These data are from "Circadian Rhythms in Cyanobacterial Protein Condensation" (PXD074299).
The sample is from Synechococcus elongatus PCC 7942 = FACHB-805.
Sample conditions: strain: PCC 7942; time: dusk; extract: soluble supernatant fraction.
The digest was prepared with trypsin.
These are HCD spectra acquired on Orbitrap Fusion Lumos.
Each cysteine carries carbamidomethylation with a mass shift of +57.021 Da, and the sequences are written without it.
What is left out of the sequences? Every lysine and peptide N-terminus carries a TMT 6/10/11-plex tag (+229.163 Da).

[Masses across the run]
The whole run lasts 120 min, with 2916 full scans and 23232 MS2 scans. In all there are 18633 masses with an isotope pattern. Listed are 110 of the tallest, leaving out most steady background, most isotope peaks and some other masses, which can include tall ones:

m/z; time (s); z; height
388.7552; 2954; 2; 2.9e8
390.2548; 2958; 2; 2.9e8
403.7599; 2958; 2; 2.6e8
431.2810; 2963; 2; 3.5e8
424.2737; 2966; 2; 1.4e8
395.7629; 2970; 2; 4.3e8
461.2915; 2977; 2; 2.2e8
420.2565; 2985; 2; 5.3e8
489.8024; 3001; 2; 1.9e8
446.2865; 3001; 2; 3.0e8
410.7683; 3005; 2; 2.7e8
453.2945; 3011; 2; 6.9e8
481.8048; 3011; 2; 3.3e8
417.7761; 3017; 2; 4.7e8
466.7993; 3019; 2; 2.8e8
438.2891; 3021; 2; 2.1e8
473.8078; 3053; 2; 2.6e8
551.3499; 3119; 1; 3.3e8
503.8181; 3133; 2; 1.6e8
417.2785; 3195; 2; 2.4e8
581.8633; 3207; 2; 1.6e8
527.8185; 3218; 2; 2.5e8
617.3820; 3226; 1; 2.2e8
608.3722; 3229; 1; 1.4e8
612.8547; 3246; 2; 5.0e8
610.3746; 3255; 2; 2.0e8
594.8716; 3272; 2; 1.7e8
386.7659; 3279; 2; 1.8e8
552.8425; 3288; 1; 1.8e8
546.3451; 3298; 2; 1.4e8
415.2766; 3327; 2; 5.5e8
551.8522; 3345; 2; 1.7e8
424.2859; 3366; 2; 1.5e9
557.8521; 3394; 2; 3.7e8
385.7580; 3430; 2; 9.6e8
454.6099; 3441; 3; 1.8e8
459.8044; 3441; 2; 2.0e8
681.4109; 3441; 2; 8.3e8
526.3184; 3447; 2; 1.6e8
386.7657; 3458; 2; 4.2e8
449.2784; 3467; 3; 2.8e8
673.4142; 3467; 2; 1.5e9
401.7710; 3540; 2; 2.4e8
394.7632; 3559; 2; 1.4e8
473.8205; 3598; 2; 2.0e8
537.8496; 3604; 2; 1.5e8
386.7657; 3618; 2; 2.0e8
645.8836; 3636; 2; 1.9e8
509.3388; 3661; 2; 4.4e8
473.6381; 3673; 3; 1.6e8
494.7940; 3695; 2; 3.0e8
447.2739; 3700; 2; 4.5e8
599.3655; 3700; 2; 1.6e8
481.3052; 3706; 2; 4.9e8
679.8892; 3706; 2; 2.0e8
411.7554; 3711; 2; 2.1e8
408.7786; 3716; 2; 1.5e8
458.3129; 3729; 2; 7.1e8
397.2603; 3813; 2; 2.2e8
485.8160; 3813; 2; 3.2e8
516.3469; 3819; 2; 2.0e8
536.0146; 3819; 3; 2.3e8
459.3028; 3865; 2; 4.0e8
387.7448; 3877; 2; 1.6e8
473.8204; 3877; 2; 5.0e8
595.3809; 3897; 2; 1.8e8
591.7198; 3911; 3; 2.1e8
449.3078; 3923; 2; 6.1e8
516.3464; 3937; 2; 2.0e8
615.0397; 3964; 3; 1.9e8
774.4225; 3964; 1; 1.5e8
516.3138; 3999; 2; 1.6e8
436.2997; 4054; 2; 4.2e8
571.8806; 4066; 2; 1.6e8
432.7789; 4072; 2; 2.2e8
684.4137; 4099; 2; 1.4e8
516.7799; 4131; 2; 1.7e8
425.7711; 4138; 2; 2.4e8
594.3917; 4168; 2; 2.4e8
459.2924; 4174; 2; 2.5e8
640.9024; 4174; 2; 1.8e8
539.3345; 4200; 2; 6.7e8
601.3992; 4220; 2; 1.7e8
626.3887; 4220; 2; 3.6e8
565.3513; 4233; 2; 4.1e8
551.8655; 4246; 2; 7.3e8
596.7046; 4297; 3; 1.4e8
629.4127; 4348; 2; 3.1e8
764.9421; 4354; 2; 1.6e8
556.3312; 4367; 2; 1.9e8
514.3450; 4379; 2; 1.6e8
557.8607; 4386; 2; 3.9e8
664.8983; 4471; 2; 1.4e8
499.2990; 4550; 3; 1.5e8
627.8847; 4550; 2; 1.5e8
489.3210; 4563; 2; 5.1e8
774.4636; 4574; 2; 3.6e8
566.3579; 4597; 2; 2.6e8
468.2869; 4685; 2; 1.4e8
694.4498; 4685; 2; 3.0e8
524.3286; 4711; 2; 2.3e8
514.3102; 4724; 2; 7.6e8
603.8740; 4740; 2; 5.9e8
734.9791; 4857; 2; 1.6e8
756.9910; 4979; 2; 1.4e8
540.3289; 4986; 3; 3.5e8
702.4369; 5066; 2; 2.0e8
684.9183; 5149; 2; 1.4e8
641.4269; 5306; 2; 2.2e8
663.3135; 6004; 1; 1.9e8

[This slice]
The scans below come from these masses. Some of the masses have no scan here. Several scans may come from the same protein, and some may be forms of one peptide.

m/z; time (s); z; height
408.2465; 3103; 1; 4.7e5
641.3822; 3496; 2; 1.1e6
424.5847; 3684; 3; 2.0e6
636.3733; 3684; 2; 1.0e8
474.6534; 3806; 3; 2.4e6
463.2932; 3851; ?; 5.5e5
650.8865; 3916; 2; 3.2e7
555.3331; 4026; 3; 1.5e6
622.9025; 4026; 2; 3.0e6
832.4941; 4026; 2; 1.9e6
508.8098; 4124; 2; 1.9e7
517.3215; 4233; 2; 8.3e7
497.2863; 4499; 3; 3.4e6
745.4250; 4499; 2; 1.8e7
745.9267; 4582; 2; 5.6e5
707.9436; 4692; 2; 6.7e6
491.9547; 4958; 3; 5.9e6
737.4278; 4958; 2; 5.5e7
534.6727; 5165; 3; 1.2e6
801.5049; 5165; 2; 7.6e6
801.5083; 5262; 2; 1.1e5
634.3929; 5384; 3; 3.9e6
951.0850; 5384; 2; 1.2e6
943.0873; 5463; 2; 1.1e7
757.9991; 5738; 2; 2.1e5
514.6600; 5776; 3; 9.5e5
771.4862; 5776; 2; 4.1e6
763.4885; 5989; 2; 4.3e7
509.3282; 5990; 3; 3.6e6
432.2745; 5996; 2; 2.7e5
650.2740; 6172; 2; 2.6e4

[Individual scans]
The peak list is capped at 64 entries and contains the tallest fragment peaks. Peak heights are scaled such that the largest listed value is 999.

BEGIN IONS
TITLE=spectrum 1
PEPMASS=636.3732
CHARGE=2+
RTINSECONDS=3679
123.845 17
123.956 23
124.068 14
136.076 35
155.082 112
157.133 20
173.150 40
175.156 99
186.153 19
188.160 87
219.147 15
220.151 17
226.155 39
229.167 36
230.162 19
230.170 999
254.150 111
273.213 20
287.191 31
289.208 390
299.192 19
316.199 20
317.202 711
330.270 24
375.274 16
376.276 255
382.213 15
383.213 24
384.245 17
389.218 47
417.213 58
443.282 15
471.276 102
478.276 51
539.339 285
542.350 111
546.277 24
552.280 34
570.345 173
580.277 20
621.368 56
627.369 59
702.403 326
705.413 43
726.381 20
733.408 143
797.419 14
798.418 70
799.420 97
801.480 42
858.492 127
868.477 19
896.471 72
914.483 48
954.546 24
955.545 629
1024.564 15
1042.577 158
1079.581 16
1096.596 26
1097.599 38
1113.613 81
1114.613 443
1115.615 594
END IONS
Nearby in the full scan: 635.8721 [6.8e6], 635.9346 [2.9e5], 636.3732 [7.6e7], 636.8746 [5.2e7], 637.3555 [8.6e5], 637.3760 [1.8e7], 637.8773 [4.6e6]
Identified fragments:
136.076	imm(Y)
155.082	internal PG
230.170	intact tag
254.150	internal PGV
289.208	a1
317.202	b1
376.276	y1
417.213	internal PGVY
443.282	a3
471.276	b3
478.276	y6 2+
539.339	y2
542.350	a4
570.345	b4
580.277	internal PGVYY
627.369	precursor-H2O 2+
702.403	y3
705.413	a5
733.408	b5
858.492	y5
868.477	a6
896.471	b6
955.545	y6
Call: SPGVYYK
Certainty: 0.99
Protein: DNA-directed RNA polymerase subunit beta (rpoB, Q31N17)

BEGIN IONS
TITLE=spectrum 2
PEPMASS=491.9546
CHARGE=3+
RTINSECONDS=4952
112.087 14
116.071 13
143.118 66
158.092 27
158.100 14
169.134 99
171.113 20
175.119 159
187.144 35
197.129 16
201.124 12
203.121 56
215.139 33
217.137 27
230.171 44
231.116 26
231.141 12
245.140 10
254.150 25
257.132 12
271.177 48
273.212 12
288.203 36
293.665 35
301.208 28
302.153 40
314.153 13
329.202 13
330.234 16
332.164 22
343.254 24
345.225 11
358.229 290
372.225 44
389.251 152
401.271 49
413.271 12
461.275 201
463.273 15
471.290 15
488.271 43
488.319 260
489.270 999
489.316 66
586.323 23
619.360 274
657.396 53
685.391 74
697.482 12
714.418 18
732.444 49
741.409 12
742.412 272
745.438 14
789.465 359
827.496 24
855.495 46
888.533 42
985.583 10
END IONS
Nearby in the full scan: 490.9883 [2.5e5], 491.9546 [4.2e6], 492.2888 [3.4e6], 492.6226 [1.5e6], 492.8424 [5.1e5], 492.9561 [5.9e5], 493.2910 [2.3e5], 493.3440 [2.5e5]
Identified fragments:
112.087	imm(R-NH3)
143.118	internal GL-CO
158.092	y1-NH3
169.134	internal PV-CO
171.113	internal GL
175.119	y1
187.144	internal TL-CO
197.129	internal PV
201.124	internal VT
203.121	internal MV-CO
215.139	internal TL
230.171	intact tag
231.116	internal MV
254.150	internal PVG
271.177	y2-NH3
273.212	a1
288.203	y2
301.208	b1
302.153	internal GLM
314.153	internal MVT-H2O
329.202	y9 3+
330.234	a2
332.164	internal MVT
358.229	b2
372.225	y3-NH3
389.251	y3
461.275	a3
471.290	y4-NH3
488.319	y4
489.270	b3
489.316	y4 isotope
586.323	b4
619.360	y5
657.396	a5
685.391	b5
714.418	a6
732.444	y6
742.412	b6
789.465	y7
827.496	a7
855.495	b7
888.533	y8
985.583	y9
Call: AGMPVGLMVTLR
Certainty: 0.99
Protein: Large ribosomal subunit protein uL5 (rplE, Q31L19)

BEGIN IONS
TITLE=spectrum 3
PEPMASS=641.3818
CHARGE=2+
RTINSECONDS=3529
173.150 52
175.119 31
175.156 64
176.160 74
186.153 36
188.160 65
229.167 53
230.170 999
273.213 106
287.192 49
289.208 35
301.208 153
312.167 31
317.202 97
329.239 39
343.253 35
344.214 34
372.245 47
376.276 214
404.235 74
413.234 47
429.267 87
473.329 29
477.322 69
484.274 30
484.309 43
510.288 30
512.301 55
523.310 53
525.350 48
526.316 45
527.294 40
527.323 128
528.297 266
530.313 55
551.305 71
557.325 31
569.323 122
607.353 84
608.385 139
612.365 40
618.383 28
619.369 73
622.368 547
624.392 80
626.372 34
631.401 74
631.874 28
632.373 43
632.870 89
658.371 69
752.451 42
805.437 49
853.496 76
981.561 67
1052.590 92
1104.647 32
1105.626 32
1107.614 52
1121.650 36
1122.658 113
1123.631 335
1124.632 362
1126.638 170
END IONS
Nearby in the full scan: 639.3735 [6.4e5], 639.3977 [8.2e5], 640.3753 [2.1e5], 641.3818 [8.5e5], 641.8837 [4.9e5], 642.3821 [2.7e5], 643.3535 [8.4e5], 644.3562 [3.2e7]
Identified fragments:
230.170	intact tag
273.213	a1
301.208	b1
376.276	y1
429.267	b2
477.322	y2
512.301	b3-H2O
530.313	b3
624.392	y3
632.373	precursor-H2O 2+
632.870	precursor-NH3 2+
658.371	b4
752.451	y4
805.437	b5
853.496	y5
981.561	y6
Call: AQTQFTK
Certainty: 0.99
Protein: Rieske domain-containing protein (Synpcc7942_2035, Q31LK4)

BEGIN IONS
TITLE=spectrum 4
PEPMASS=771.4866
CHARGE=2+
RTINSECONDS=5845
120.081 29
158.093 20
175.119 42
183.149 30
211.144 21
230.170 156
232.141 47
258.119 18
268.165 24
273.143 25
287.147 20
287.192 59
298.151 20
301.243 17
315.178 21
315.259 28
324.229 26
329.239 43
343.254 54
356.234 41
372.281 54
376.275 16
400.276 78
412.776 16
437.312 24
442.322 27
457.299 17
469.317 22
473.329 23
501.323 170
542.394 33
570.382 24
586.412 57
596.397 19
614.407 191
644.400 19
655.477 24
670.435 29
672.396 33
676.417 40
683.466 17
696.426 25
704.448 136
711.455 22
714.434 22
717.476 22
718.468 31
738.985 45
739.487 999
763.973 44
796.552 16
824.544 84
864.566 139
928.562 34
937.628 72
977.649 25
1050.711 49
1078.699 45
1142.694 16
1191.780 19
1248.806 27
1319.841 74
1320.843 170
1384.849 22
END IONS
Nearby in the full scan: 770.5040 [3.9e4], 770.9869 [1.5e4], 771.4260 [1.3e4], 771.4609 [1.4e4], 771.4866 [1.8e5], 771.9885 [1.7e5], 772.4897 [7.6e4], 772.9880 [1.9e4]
Identified fragments:
158.093	y1-NH3
175.119	y1
230.170	intact tag
232.141	y2
287.192	b1
315.178	y3-CH4SO
324.229	internal IPI
372.281	a2
400.276	b2
437.312	internal IPIL
473.329	a3
501.323	b3
586.412	a4
596.397	b4-H2O
614.407	b4
683.466	a5
711.455	b5
739.487	precursor-CH4SO 2+
796.552	a6
824.544	b6
864.566	y8-CH4SO
928.562	y8
937.628	b7
977.649	y9-CH4SO
1050.711	b8
1078.699	y10-CH4SO
1142.694	y10
1191.780	y11-CH4SO
Call: GLTIPILLLM(ox)GR
Certainty: 0.99
Protein: Response regulator NblR (nblR, O68523)

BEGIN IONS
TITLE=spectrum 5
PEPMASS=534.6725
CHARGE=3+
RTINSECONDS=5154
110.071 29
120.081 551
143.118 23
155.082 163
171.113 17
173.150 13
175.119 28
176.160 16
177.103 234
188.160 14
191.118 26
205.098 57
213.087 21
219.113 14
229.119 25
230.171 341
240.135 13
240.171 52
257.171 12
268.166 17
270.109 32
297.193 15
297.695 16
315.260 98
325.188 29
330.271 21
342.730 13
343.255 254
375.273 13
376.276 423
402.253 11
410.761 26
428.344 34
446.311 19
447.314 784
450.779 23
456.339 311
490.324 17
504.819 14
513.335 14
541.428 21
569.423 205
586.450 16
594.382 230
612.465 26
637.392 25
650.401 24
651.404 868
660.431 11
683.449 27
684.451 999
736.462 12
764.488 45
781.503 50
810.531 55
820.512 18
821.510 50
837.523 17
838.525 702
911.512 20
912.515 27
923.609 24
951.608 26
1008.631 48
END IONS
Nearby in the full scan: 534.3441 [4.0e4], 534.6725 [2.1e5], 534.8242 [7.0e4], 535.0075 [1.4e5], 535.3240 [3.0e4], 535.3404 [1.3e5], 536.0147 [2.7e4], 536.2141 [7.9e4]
Identified fragments:
120.081	imm(F)
143.118	internal GI-CO
155.082	internal PG
171.113	internal GI
177.103	internal GF-CO
191.118	internal FA-CO
205.098	internal GF
213.087	internal DP
219.113	internal FA
229.119	internal LD
230.171	intact tag
268.166	internal PGI
270.109	internal DPG
297.695	y3 2+
315.260	a1
325.188	internal PGIG
343.255	b1
376.276	y1
428.344	a2
447.314	y2
456.339	b2
541.428	a3
569.423	b3
594.382	y3
651.404	y4
684.451	b4
764.488	y5
781.503	b5
810.531	a6
820.512	b6-H2O
821.510	y6
838.525	b6
923.609	a7
951.608	b7
1008.631	b8
Call: IILDPGIGFAK
Certainty: 0.99
Protein: Dihydropteroate synthase (Synpcc7942_2303, Q31KT6)

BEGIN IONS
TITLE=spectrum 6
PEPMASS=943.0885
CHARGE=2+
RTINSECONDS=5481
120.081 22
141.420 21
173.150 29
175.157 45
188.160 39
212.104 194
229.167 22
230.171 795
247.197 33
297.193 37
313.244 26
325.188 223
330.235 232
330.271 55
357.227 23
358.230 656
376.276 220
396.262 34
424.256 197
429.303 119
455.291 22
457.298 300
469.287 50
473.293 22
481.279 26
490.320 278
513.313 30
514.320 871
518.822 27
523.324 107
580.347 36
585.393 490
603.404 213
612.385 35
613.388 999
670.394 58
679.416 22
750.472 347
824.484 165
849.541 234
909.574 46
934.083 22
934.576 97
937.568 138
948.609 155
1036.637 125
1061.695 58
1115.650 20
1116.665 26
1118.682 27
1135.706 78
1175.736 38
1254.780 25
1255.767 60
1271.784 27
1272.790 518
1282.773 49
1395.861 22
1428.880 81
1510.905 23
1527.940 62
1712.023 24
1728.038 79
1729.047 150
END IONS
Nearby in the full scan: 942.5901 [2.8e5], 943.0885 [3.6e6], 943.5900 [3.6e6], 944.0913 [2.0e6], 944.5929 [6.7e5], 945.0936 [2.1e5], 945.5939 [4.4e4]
Identified fragments:
120.081	imm(F)
212.104	internal PN
230.171	intact tag
325.188	internal PNI
330.235	a1
358.230	b1
376.276	y1
424.256	internal VPNI
429.303	a2
457.298	b2
473.293	y2-NH3
490.320	y2
514.320	b3
523.324	internal PNIVV
585.393	y3-H2O
603.404	y3
613.388	b4
670.394	internal PNIVVF
750.472	y4
824.484	b6
849.541	y5
909.574	a7
934.083	precursor-H2O 2+
934.576	precursor-NH3 2+
937.568	b7
948.609	y6
1036.637	b8
1061.695	y7
1118.682	b9-NH3
1135.706	b9
1175.736	y8
1254.780	a10
1255.767	y9-NH3
1272.790	y9
1282.773	b10
1395.861	b11
1428.880	y11
1527.940	y12
Call: QVGVPNIVVFLNK
Certainty: 0.99
Protein: Elongation factor Tu (tuf, P33171)

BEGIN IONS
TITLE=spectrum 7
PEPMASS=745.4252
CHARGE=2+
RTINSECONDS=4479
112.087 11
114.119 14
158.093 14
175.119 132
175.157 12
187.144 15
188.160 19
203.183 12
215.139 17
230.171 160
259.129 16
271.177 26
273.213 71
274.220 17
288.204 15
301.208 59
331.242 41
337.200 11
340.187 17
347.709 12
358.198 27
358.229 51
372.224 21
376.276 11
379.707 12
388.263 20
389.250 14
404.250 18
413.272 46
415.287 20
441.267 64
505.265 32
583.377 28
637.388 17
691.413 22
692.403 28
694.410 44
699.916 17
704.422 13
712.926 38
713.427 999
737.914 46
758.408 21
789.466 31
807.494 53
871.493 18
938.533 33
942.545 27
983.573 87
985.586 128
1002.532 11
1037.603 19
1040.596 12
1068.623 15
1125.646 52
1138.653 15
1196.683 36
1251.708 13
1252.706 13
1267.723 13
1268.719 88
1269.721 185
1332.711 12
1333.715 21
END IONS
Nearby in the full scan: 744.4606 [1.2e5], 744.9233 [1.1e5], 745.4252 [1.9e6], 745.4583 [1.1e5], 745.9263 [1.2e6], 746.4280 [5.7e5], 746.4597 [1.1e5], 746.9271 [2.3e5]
Compared with scan 2, the neutral mass is about 15.99 Da heavier. Shared peaks include that scan's b1, b2, y1, y2, y3, y7 and y9. Moved by the same mass: scan 2's b3 to 505.265, b6 to 758.408, b7 to 871.493.
Identified fragments:
112.087	imm(R-NH3)
158.093	y1-NH3
175.119	y1
230.171	intact tag
271.177	y2-NH3
273.213	a1
274.220	a1 isotope
288.204	y2
301.208	b1
358.229	b2
372.224	y3-NH3
389.250	y3
441.267	b3-CH4SO
505.265	b3
637.388	b5-CH4SO
694.410	b6-CH4SO
713.427	precursor-CH4SO 2+
758.408	b6
789.466	y7
807.494	b7-CH4SO
871.493	b7
938.533	b8-CH4SO
985.586	y9
1002.532	b8
1037.603	b9-CH4SO
1068.623	y10-CH4SO
1125.646	y11-CH4SO
1138.653	b10-CH4SO
Call: AGM(ox)PVGLMVTLR
Certainty: 0.99
Protein: Large ribosomal subunit protein uL5 (rplE, Q31L19)

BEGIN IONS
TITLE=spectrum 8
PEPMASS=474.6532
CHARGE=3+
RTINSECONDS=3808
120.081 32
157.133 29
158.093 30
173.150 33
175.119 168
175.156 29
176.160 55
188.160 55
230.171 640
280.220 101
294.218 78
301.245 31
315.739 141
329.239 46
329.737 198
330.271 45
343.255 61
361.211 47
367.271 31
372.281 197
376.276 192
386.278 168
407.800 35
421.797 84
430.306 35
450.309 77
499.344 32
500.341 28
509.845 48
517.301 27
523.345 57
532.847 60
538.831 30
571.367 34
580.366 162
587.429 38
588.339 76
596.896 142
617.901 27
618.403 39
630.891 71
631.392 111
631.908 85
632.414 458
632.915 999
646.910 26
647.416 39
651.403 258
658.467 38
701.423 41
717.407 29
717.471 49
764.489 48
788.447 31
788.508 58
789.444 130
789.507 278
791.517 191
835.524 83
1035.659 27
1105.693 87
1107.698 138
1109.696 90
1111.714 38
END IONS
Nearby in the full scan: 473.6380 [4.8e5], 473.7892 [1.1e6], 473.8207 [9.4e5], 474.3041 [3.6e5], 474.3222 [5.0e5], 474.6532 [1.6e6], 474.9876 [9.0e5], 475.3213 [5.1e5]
Identified fragments:
120.081	imm(F)
230.171	intact tag
294.218	b1 2+
329.737	b2 2+
376.276	y1
386.278	b3 2+
421.797	b4 2+
450.309	b5 2+
523.345	y2
580.366	y3
587.429	b1
651.403	y4
658.467	b2
764.489	y5
835.524	y6
Call: KAIAGFK
Certainty: 0.99
Protein: Large ribosomal subunit protein uL5 (rplE, Q31L19)

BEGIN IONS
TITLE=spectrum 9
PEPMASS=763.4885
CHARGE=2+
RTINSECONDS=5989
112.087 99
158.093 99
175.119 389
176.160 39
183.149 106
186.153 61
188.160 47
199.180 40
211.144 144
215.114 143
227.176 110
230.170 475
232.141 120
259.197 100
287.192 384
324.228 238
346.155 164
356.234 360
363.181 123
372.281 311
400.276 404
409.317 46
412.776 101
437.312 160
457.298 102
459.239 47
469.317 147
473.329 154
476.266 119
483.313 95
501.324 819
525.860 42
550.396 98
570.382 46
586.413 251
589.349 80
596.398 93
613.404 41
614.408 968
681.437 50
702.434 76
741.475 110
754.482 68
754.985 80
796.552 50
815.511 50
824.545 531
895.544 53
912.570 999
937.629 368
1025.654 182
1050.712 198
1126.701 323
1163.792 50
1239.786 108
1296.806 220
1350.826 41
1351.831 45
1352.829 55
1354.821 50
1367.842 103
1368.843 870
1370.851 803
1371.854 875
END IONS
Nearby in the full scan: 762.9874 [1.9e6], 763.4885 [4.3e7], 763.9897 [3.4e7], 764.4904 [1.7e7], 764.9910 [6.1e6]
Compared with scan 4, the neutral mass is about 16.00 Da lighter. Shared peaks include that scan's b2, b3, b4, b6, b7, b8, y1 and y2. Shifted by that mass: scan 4's y8 to 912.570, y10 to 1126.701.
Identified fragments:
112.087	imm(R-NH3)
158.093	y1-NH3
175.119	y1
183.149	internal IP-CO
199.180	internal IL-CO
211.144	internal IP
215.114	y2-NH3
227.176	internal IL
230.170	intact tag
232.141	y2
259.197	a1
287.192	b1
324.228	internal IPI
346.155	y3-NH3
363.181	y3
372.281	a2
400.276	b2
437.312	internal IPIL
459.239	y4-NH3
473.329	a3
476.266	y4
483.313	b3-H2O
501.324	b3
550.396	internal PILLL
586.413	a4
589.349	y5
596.398	b4-H2O
614.408	b4
681.437	internal PILLLM
702.434	y6
754.482	precursor-H2O 2+
754.985	precursor-H2O 2+ isotope
796.552	a6
815.511	y7
824.545	b6
895.544	y8-NH3
912.570	y8
937.629	b7
1025.654	y9
1050.712	b8
1126.701	y10
1163.792	b9
1239.786	y11
Call: GLTIPILLLMGR
Certainty: 0.99
Protein: Response regulator NblR (nblR, O68523)

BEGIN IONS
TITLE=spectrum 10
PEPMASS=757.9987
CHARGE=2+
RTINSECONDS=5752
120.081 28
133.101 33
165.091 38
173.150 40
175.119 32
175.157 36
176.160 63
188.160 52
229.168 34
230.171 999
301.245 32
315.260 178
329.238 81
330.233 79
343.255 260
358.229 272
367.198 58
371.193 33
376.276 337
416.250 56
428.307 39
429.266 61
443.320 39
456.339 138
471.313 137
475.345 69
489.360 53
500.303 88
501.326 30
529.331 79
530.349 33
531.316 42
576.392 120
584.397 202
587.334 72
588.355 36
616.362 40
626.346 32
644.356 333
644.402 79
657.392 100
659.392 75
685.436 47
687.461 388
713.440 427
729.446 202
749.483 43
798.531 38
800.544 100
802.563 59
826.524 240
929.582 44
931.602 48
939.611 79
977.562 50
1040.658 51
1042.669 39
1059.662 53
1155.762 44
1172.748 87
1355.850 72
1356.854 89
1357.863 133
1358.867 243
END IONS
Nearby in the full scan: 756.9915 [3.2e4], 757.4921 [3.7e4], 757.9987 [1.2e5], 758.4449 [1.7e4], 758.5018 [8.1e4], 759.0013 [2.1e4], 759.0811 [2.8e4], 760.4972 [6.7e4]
Identified fragments:
230.171	intact tag
315.260	a1
343.255	b1
371.193	internal LQE
376.276	y1
456.339	b2
475.345	y2
576.392	y3
584.397	b3
685.436	a4
713.440	b4
749.483	precursor-NH3 2+
798.531	a5
802.563	y5
826.524	b5
931.602	y6
939.611	b6
1040.658	b7
1059.662	y7
1172.748	y8
Call: ILQELLTVK
Certainty: 0.99
Protein: DNA-directed RNA polymerase subunit beta (rpoB, Q31N17)

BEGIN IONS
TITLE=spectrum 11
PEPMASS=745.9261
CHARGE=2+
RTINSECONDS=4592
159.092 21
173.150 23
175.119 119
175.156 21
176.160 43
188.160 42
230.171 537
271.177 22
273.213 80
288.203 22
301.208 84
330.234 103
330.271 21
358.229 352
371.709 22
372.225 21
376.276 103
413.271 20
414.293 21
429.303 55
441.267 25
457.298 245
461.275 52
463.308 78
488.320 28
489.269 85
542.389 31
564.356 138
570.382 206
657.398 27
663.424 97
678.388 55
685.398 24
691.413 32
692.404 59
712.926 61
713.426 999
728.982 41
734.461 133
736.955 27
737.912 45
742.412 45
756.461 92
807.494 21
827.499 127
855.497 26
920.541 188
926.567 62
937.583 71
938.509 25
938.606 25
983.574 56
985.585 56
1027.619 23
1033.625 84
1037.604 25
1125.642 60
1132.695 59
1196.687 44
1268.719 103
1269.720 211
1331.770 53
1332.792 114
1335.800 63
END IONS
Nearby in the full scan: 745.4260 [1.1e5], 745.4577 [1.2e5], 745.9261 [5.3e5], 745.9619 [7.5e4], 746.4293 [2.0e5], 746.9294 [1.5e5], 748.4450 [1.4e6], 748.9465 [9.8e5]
Identified fragments:
175.119	y1
230.171	intact tag
271.177	y2-NH3
273.213	a1
288.203	y2
301.208	b1
330.234	a2
358.229	b2
372.225	y3-NH3
461.275	a3
488.320	y4
489.269	b3
657.398	a5
685.398	b5
713.426	precursor-CH4SO 2+
742.412	b6
827.499	a7
855.497	b7
937.583	y9-CH4SO
983.574	y9-H2O
1037.604	b9-CH4SO
1125.642	y11-CH4SO
Call: AGMPVGLM(ox)VTLR as its M+1 isotope
Certainty: 0.99
Protein: Large ribosomal subunit protein uL5 (rplE, Q31L19)

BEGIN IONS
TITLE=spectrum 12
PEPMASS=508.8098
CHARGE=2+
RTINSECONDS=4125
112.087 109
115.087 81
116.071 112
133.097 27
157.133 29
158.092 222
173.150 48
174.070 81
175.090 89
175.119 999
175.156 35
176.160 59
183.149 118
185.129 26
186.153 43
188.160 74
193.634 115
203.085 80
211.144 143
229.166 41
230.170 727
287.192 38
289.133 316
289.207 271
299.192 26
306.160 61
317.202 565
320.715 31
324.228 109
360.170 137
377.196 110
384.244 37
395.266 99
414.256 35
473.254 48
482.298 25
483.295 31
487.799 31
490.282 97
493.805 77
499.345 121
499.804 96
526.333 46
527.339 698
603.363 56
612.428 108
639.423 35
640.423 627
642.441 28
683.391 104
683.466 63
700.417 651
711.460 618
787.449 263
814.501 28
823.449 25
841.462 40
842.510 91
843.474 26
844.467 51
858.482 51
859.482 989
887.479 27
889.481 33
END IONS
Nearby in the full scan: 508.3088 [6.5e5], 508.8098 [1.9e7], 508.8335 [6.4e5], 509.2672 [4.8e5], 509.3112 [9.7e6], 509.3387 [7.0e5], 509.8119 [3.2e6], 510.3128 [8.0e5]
Identified fragments:
112.087	imm(R-NH3)
157.133	internal LA-CO
158.092	y1-NH3
175.090	internal AM-CO
175.119	y1
183.149	internal PL-CO
185.129	internal LA
203.085	internal AM
211.144	internal PL
230.170	intact tag
289.133	y2-NH3
289.207	a1
306.160	y2
317.202	b1
324.228	internal PLL
360.170	y3-NH3
377.196	y3
395.266	internal PLLA
414.256	b2
473.254	y4-NH3
490.282	y4
499.345	a3
499.804	precursor-H2O 2+
527.339	b3
603.363	y5
612.428	a4
640.423	b4
683.391	y6-NH3
683.466	a5
700.417	y6
711.460	b5
Call: SPLLAMR
Certainty: 0.99
Protein: Protein nucleotidyltransferase YdiU (ydiU, Q8KPU0)

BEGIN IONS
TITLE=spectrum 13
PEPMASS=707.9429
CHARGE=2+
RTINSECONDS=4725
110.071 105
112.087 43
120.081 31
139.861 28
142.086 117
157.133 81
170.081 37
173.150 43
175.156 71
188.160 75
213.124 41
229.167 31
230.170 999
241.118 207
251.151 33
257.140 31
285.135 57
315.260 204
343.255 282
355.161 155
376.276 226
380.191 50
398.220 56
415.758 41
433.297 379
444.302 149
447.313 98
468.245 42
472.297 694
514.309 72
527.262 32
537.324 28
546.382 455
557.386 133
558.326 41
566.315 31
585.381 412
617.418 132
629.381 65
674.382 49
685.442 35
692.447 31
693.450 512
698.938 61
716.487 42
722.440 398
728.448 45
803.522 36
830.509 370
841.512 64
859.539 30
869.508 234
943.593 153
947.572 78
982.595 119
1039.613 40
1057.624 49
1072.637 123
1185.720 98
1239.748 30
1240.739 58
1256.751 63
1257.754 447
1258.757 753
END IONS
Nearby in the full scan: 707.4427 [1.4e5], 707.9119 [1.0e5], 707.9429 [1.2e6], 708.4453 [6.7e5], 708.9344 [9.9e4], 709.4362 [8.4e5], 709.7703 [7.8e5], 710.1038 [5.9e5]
Identified fragments:
110.071	imm(H)
120.081	imm(F)
230.170	intact tag
251.151	internal LH
257.140	internal HF-CO
285.135	internal HF
315.260	a1
343.255	b1
376.276	y1
380.191	internal ELH
398.220	internal LHF
415.758	y5 2+
433.297	y2
444.302	a2
472.297	b2
527.262	internal ELHF
546.382	y3
557.386	a3
585.381	b3
693.450	y4
698.938	precursor-H2O 2+
722.440	b4
830.509	y5
841.512	a5
869.508	b5
943.593	y6
982.595	b6
1039.613	b7
1072.637	y7
Call: LELHFLGK
Certainty: 0.99
Protein: DNA-directed RNA polymerase subunit beta (rpoB, Q31N17)

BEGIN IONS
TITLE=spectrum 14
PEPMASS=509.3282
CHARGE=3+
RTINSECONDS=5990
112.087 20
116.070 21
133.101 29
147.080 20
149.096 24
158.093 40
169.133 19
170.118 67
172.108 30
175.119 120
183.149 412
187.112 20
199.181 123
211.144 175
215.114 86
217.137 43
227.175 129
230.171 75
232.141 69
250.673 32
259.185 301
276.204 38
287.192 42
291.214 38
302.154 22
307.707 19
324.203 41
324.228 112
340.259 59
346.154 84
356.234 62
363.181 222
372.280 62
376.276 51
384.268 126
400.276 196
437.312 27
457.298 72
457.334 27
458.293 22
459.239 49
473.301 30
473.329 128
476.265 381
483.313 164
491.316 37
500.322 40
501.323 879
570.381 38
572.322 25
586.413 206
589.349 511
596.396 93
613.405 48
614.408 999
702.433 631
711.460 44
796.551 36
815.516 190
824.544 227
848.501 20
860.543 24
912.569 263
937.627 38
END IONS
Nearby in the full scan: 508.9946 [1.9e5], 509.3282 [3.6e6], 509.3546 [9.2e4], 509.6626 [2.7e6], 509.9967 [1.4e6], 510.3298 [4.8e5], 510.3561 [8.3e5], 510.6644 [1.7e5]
Same neutral mass as scan 9, at another charge and at about the same time. Recurring here: scan 9's y1, y2, y3, y4, y5, y6, y7 and y8.
Identified fragments:
112.087	imm(R-NH3)
158.093	y1-NH3
175.119	y1
183.149	internal IP-CO
199.181	internal IL-CO
211.144	internal IP
215.114	y2-NH3
227.175	internal IL
230.171	intact tag
232.141	y2
287.192	b1
302.154	internal LMG
324.228	internal IPI
340.259	internal ILL
346.154	y3-NH3
363.181	y3
372.280	a2
400.276	b2
437.312	internal IPIL
459.239	y4-NH3
473.329	a3
476.265	y4
483.313	b3-H2O
501.323	b3
572.322	y5-NH3
586.413	a4
589.349	y5
596.396	b4-H2O
614.408	b4
702.433	y6
711.460	b5
796.551	a6
815.516	y7
824.544	b6
912.569	y8
937.627	b7
Call: GLTIPILLLMGR
Certainty: 0.99
Protein: Response regulator NblR (nblR, O68523)

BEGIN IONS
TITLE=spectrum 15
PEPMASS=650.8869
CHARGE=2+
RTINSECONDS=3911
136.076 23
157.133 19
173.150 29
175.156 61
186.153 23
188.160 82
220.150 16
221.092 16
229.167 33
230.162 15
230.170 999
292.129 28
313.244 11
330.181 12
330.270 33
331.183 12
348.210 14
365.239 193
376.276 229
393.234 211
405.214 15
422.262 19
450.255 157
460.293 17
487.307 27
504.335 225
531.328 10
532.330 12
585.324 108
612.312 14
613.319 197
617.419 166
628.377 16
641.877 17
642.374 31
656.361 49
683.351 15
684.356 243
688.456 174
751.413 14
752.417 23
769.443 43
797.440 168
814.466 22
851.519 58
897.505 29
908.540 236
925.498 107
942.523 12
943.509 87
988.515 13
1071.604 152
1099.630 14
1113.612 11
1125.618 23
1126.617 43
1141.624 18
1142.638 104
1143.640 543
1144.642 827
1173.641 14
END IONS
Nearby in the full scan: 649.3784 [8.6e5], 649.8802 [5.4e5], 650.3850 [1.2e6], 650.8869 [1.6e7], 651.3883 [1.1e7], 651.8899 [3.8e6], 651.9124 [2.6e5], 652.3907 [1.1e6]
Identified fragments:
136.076	imm(Y)
221.092	internal GY
230.170	intact tag
292.129	internal GYA
365.239	a1
376.276	y1
393.234	b1
405.214	internal GYAL
422.262	a2
450.255	b2
487.307	y2-NH3
504.335	y2
585.324	a3
613.319	b3
617.419	y3
641.877	precursor-H2O 2+
642.374	precursor-NH3 2+
656.361	a4
684.356	b4
688.456	y4
769.443	a5
797.440	b5
851.519	y5
897.505	a6
908.540	y6
925.498	b6
Call: YGYALQK
Certainty: 0.99
Protein: DNA-directed RNA polymerase subunit beta (rpoB, Q31N17)

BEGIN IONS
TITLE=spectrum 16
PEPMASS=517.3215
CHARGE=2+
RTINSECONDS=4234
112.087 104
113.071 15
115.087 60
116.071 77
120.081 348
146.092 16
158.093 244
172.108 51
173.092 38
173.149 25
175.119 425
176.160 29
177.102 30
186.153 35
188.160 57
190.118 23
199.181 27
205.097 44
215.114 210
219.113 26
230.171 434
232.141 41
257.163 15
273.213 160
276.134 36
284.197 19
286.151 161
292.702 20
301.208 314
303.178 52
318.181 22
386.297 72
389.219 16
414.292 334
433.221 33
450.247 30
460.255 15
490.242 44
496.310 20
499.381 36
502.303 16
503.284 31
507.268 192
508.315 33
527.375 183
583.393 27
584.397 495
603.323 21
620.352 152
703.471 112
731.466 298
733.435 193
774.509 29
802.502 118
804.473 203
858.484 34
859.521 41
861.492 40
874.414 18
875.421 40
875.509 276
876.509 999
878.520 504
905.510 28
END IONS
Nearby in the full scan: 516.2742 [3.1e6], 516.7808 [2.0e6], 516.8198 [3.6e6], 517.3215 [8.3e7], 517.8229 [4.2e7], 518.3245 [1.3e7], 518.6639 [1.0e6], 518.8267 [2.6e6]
Identified fragments:
112.087	imm(R-NH3)
120.081	imm(F)
158.093	y1-NH3
175.119	y1
177.102	internal GF-CO
205.097	internal GF
215.114	y2-NH3
219.113	internal FA
230.171	intact tag
232.141	y2
273.213	a1
276.134	internal GFA
284.197	internal LIG
286.151	y3-NH3
301.208	b1
303.178	y3
318.181	internal IGF
386.297	a2
389.219	internal IGFA
414.292	b2
433.221	y4-NH3
450.247	y4
490.242	y5-NH3
499.381	a3
507.268	y5
508.315	precursor-H2O 2+
527.375	b3
584.397	b4
603.323	y6-NH3
620.352	y6
703.471	a5
731.466	b5
733.435	y7
774.509	a6
802.502	b6
859.521	b7
Call: ALIGFAGR
Certainty: 0.99
Protein: Acetyl-coenzyme A carboxylase carboxyl transferase subunit beta (accD, Q54776)

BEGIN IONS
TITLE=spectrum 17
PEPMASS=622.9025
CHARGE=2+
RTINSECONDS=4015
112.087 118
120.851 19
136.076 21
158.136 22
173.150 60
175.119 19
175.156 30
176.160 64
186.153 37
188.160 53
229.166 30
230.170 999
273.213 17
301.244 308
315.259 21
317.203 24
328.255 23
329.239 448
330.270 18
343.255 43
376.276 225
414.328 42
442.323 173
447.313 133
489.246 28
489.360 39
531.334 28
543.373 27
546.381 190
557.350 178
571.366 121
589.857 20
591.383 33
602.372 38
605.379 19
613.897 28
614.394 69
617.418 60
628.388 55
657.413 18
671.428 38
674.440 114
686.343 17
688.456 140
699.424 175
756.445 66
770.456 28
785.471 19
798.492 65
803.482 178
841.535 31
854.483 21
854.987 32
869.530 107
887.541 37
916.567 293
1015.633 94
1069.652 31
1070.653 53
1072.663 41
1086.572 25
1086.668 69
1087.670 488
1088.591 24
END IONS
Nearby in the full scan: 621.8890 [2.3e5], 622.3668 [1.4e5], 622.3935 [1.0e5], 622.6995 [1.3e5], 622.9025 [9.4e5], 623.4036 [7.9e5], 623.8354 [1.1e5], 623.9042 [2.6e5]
Identified fragments:
230.170	intact tag
301.244	a1
329.239	b1
376.276	y1
414.328	a2
442.323	b2
447.313	y2
546.381	y3
557.350	b3
613.897	precursor-H2O 2+
614.394	precursor-NH3 2+
617.418	y4
628.388	b4
671.428	y5-NH3
688.456	y5
699.424	b5
785.471	y6-H2O
798.492	b6
803.482	y6
841.535	a7
869.530	b7
916.567	y7
Call: VLDAAVAK
Certainty: 0.99
Protein: Isocitrate dehydrogenase [NADP] (Synpcc7942_1719, Q31MH0)

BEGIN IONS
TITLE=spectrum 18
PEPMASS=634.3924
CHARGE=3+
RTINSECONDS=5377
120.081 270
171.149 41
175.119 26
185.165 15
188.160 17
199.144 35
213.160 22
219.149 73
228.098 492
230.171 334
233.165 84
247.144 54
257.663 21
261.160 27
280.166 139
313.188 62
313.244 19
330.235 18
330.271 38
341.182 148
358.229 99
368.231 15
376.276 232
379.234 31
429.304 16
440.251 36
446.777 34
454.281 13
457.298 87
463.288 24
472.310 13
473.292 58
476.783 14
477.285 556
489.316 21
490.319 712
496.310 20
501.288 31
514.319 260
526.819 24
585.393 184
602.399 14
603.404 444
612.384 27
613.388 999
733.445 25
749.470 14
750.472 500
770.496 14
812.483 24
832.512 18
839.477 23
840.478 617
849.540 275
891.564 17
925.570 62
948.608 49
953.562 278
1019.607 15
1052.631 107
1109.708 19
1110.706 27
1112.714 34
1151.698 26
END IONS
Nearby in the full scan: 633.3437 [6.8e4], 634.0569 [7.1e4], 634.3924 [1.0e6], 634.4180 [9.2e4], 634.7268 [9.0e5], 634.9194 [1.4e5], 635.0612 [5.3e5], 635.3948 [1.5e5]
Compared with scan 6, this peptide measures about 15.99 Da heavier. The peaks in common include that scan's b3, b4, y1, y2, y3, y4, y5 and y6. Shifted by that mass: that scan's b6 to 840.478, b7 to 953.562, b8 to 1052.631, b9 to 1151.698.
Identified fragments:
120.081	imm(F)
171.149	internal VV-CO
185.165	internal IV-CO
199.144	internal VV
213.160	internal IV
219.149	internal VF-CO
228.098	internal P(ox)N
230.171	intact tag
233.165	internal FL-CO
247.144	internal VF
261.160	internal FL
330.235	a1
341.182	internal P(ox)NI
358.229	b1
376.276	y1
429.304	a2
440.251	internal VP(ox)NI
457.298	b2
463.288	y10 3+
472.310	y2-H2O
473.292	y2-NH3
490.319	y2
496.310	b3-H2O
514.319	b3
585.393	y3-H2O
603.404	y3
613.388	b4
733.445	y4-NH3
750.472	y4
812.483	a6
832.512	y5-NH3
840.478	b6
849.540	y5
925.570	a7
948.608	y6
953.562	b7
1052.631	b8
1151.698	b9
Call: QVGVP(ox)NIVVFLNK
Certainty: 0.75
Protein: Elongation factor Tu (tuf, P33171), if the peptide is right

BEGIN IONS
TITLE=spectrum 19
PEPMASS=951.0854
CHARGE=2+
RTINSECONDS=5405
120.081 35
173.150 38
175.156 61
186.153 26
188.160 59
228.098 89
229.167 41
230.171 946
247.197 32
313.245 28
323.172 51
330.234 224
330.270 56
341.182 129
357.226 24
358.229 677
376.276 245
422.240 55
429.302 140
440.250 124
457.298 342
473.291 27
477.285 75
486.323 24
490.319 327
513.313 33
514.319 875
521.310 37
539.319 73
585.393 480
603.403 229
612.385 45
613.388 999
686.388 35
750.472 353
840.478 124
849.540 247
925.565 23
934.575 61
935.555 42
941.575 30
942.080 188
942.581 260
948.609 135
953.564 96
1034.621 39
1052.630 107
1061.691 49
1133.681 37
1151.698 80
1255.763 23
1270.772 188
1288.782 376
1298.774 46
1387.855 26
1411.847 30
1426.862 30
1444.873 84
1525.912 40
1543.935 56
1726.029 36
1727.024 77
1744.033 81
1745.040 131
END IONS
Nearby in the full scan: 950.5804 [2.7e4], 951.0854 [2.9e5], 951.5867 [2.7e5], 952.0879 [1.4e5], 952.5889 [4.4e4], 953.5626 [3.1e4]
Relative to scan 6, this peptide measures about 15.99 Da heavier. Recurring here: scan 6's b4, y1, y2, y3, y4, y5, y6 and y7. Moved by the same mass: that scan's b6 to 840.478, b7 to 953.564, b8 to 1052.630, b9 to 1151.698, b10 to 1298.774.
Identified fragments:
120.081	imm(F)
228.098	internal P(ox)N
230.171	intact tag
330.234	a1
341.182	internal P(ox)NI
358.229	b1
376.276	y1
429.302	a2
440.250	internal VP(ox)NI
457.298	b2
473.291	y2-NH3
486.323	a3
490.319	y2
514.319	b3
539.319	internal P(ox)NIVV
585.393	y3-H2O
603.403	y3
613.388	b4
686.388	internal P(ox)NIVVF
750.472	y4
840.478	b6
849.540	y5
925.565	a7
935.555	b7-H2O
942.080	precursor-H2O 2+
942.581	precursor-NH3 2+
948.609	y6
953.564	b7
1034.621	b8-H2O
1052.630	b8
1061.691	y7
1133.681	b9-H2O
1151.698	b9
1270.772	a10
1288.782	y9
1298.774	b10
1387.855	y10
1411.847	b11
1444.873	y11
1543.935	y12
Call: QVGVP(ox)NIVVFLNK
Certainty: 0.75
Protein: Elongation factor Tu (tuf, P33171), if the peptide is right

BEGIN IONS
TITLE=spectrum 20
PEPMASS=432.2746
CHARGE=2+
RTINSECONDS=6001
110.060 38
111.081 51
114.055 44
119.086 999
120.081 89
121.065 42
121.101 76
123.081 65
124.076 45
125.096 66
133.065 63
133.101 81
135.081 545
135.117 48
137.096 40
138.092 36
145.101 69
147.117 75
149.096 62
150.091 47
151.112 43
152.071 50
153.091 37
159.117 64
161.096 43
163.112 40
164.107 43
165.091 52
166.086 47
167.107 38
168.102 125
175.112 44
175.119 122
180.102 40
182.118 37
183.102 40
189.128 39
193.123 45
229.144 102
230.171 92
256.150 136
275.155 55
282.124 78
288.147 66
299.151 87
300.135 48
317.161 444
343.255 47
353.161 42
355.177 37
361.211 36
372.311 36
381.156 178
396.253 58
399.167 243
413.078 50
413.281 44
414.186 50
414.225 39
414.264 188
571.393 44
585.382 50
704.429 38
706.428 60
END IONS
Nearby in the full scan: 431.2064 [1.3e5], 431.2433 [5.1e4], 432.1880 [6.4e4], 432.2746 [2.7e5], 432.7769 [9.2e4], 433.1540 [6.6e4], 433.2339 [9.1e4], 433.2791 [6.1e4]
Identified fragments: -
Call: none found

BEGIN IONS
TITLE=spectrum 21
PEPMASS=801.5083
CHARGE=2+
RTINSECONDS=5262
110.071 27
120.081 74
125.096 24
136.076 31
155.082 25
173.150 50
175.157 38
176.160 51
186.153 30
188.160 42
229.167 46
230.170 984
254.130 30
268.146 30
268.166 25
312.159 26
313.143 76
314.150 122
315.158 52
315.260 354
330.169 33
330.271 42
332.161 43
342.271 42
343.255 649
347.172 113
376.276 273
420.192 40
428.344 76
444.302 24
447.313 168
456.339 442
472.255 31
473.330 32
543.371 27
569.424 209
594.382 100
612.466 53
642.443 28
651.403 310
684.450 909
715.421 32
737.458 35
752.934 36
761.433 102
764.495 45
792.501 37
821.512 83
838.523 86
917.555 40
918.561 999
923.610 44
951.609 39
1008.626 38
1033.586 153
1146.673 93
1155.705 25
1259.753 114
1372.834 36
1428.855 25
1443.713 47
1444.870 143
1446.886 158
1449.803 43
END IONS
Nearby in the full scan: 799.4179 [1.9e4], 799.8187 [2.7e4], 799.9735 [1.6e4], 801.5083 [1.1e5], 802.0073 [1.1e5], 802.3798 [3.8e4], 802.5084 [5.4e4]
The same neutral mass as scan 5, in a different charge state, but 2 min later. The peaks in common include that scan's b6, b7, b8, y1, y2, y3, y4 and y6.
Identified fragments:
120.081	imm(F)
155.082	internal PG
230.170	intact tag
268.166	internal PGI
315.260	a1
343.255	b1
376.276	y1
428.344	a2
447.313	y2
456.339	b2
472.255	internal PGIGF
569.424	b3
594.382	y3
651.403	y4
684.450	b4
792.501	precursor-H2O 2+
821.512	y6
838.523	b6
918.561	y7
923.610	a7
951.609	b7
1008.626	b8
1033.586	y8
1146.673	y9
1155.705	b9
1259.753	y10
Call: IILDPGIGFAK
Certainty: 0.99
Protein: Dihydropteroate synthase (Synpcc7942_2303, Q31KT6)

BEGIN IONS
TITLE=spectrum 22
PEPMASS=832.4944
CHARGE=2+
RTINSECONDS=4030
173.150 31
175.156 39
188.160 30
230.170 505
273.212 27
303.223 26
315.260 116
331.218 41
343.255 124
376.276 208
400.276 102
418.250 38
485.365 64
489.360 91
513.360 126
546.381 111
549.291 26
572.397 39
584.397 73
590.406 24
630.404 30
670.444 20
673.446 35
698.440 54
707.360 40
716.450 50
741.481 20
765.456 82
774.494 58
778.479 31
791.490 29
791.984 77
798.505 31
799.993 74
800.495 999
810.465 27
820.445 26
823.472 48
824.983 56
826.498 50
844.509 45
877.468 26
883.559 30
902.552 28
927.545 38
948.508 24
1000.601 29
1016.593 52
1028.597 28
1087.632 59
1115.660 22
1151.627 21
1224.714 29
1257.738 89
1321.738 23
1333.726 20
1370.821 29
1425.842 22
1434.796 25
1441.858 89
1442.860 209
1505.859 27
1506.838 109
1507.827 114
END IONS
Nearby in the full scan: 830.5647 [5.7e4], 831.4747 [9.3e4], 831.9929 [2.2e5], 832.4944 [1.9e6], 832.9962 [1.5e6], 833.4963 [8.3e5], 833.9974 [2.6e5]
Identified fragments:
230.170	intact tag
315.260	a1
343.255	b1
376.276	y1
400.276	b2
485.365	a3
489.360	y2
513.360	b3
572.397	y3-CH4SO
584.397	b4
670.444	a5
673.446	y4-CH4SO
698.440	b5
774.494	y5-CH4SO
798.505	a6
800.495	precursor-CH4SO 2+
826.498	b6
902.552	y6-CH4SO
927.545	b7
1000.601	a8
1016.593	y7-CH4SO
1028.597	b8
1087.632	y8-CH4SO
1151.627	y8
1224.714	b10-CH4SO
1257.738	y10-CH4SO
1321.738	y10
Call: IGIANQTTM(ox)LK
Certainty: 0.99
Protein: 4-hydroxy-3-methylbut-2-enyl diphosphate reductase (ispH, Q31S64)
Likely co-fragmented peptide: TSMGTLGAQTLK (2+, m/z 833.48): b2 418.250, b3 549.291, y3 590.406, b5 707.360, b6 820.445, b7 877.468, b8 948.508

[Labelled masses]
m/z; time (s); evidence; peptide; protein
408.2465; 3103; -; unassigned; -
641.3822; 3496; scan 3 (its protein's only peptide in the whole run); AQTQFTK; Rieske domain-containing protein (Q31LK4) (rests on one peptide)
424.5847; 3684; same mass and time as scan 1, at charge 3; SPGVYYK; rpoB
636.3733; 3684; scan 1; SPGVYYK; rpoB
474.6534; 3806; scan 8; KAIAGFK; rplE
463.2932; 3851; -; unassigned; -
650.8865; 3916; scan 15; YGYALQK; rpoB
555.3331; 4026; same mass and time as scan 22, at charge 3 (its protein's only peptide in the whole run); IGIANQTTM(ox)LK; ispH (rests on one peptide)
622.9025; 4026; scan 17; VLDAAVAK; Isocitrate dehydrogenase [NADP] (Q31MH0)
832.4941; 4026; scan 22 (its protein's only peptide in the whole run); IGIANQTTM(ox)LK; ispH (rests on one peptide)
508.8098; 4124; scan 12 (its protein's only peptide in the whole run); SPLLAMR; ydiU (rests on one peptide)
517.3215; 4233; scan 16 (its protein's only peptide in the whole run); ALIGFAGR; accD (rests on one peptide)
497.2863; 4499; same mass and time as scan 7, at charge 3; AGM(ox)PVGLMVTLR; rplE
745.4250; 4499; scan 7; AGM(ox)PVGLMVTLR; rplE
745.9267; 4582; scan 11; AGMPVGLM(ox)VTLR as its M+1 isotope; rplE
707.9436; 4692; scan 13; LELHFLGK; rpoB
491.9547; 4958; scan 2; AGMPVGLMVTLR; rplE
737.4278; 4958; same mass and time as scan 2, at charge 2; AGMPVGLMVTLR; rplE
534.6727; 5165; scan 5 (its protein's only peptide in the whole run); IILDPGIGFAK; Dihydropteroate synthase (Q31KT6) (rests on one peptide)
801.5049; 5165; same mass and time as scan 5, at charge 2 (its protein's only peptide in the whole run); IILDPGIGFAK; Dihydropteroate synthase (Q31KT6) (rests on one peptide)
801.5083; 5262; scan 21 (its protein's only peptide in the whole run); IILDPGIGFAK; Dihydropteroate synthase (Q31KT6) (rests on one peptide)
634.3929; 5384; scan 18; QVGVP(ox)NIVVFLNK (uncertain); tuf, if the peptide is right
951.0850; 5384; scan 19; QVGVP(ox)NIVVFLNK (uncertain); tuf, if the peptide is right
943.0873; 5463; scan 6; QVGVPNIVVFLNK; tuf
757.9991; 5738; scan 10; ILQELLTVK; rpoB
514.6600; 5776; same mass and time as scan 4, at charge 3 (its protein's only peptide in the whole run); GLTIPILLLM(ox)GR; nblR (rests on one peptide)
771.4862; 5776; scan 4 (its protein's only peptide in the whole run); GLTIPILLLM(ox)GR; nblR (rests on one peptide)
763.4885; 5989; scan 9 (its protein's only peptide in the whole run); GLTIPILLLMGR; nblR (rests on one peptide)
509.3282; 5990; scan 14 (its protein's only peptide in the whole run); GLTIPILLLMGR; nblR (rests on one peptide)
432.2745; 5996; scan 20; unassigned; -
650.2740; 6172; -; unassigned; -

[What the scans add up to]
- Scans 1, 10, 13 and 15: 4 peptides of DNA-directed RNA polymerase subunit beta (rpoB, Q31N17). These scans cover residues 50-57, 131-137, 605-611 and 1003-1011 of its 1100 residues.
- Scans 2, 7, 8 and 11: 2 peptides of Large ribosomal subunit protein uL5 (rplE, Q31L19). These scans cover residues 71-77 and 80-91 of its 179 residues.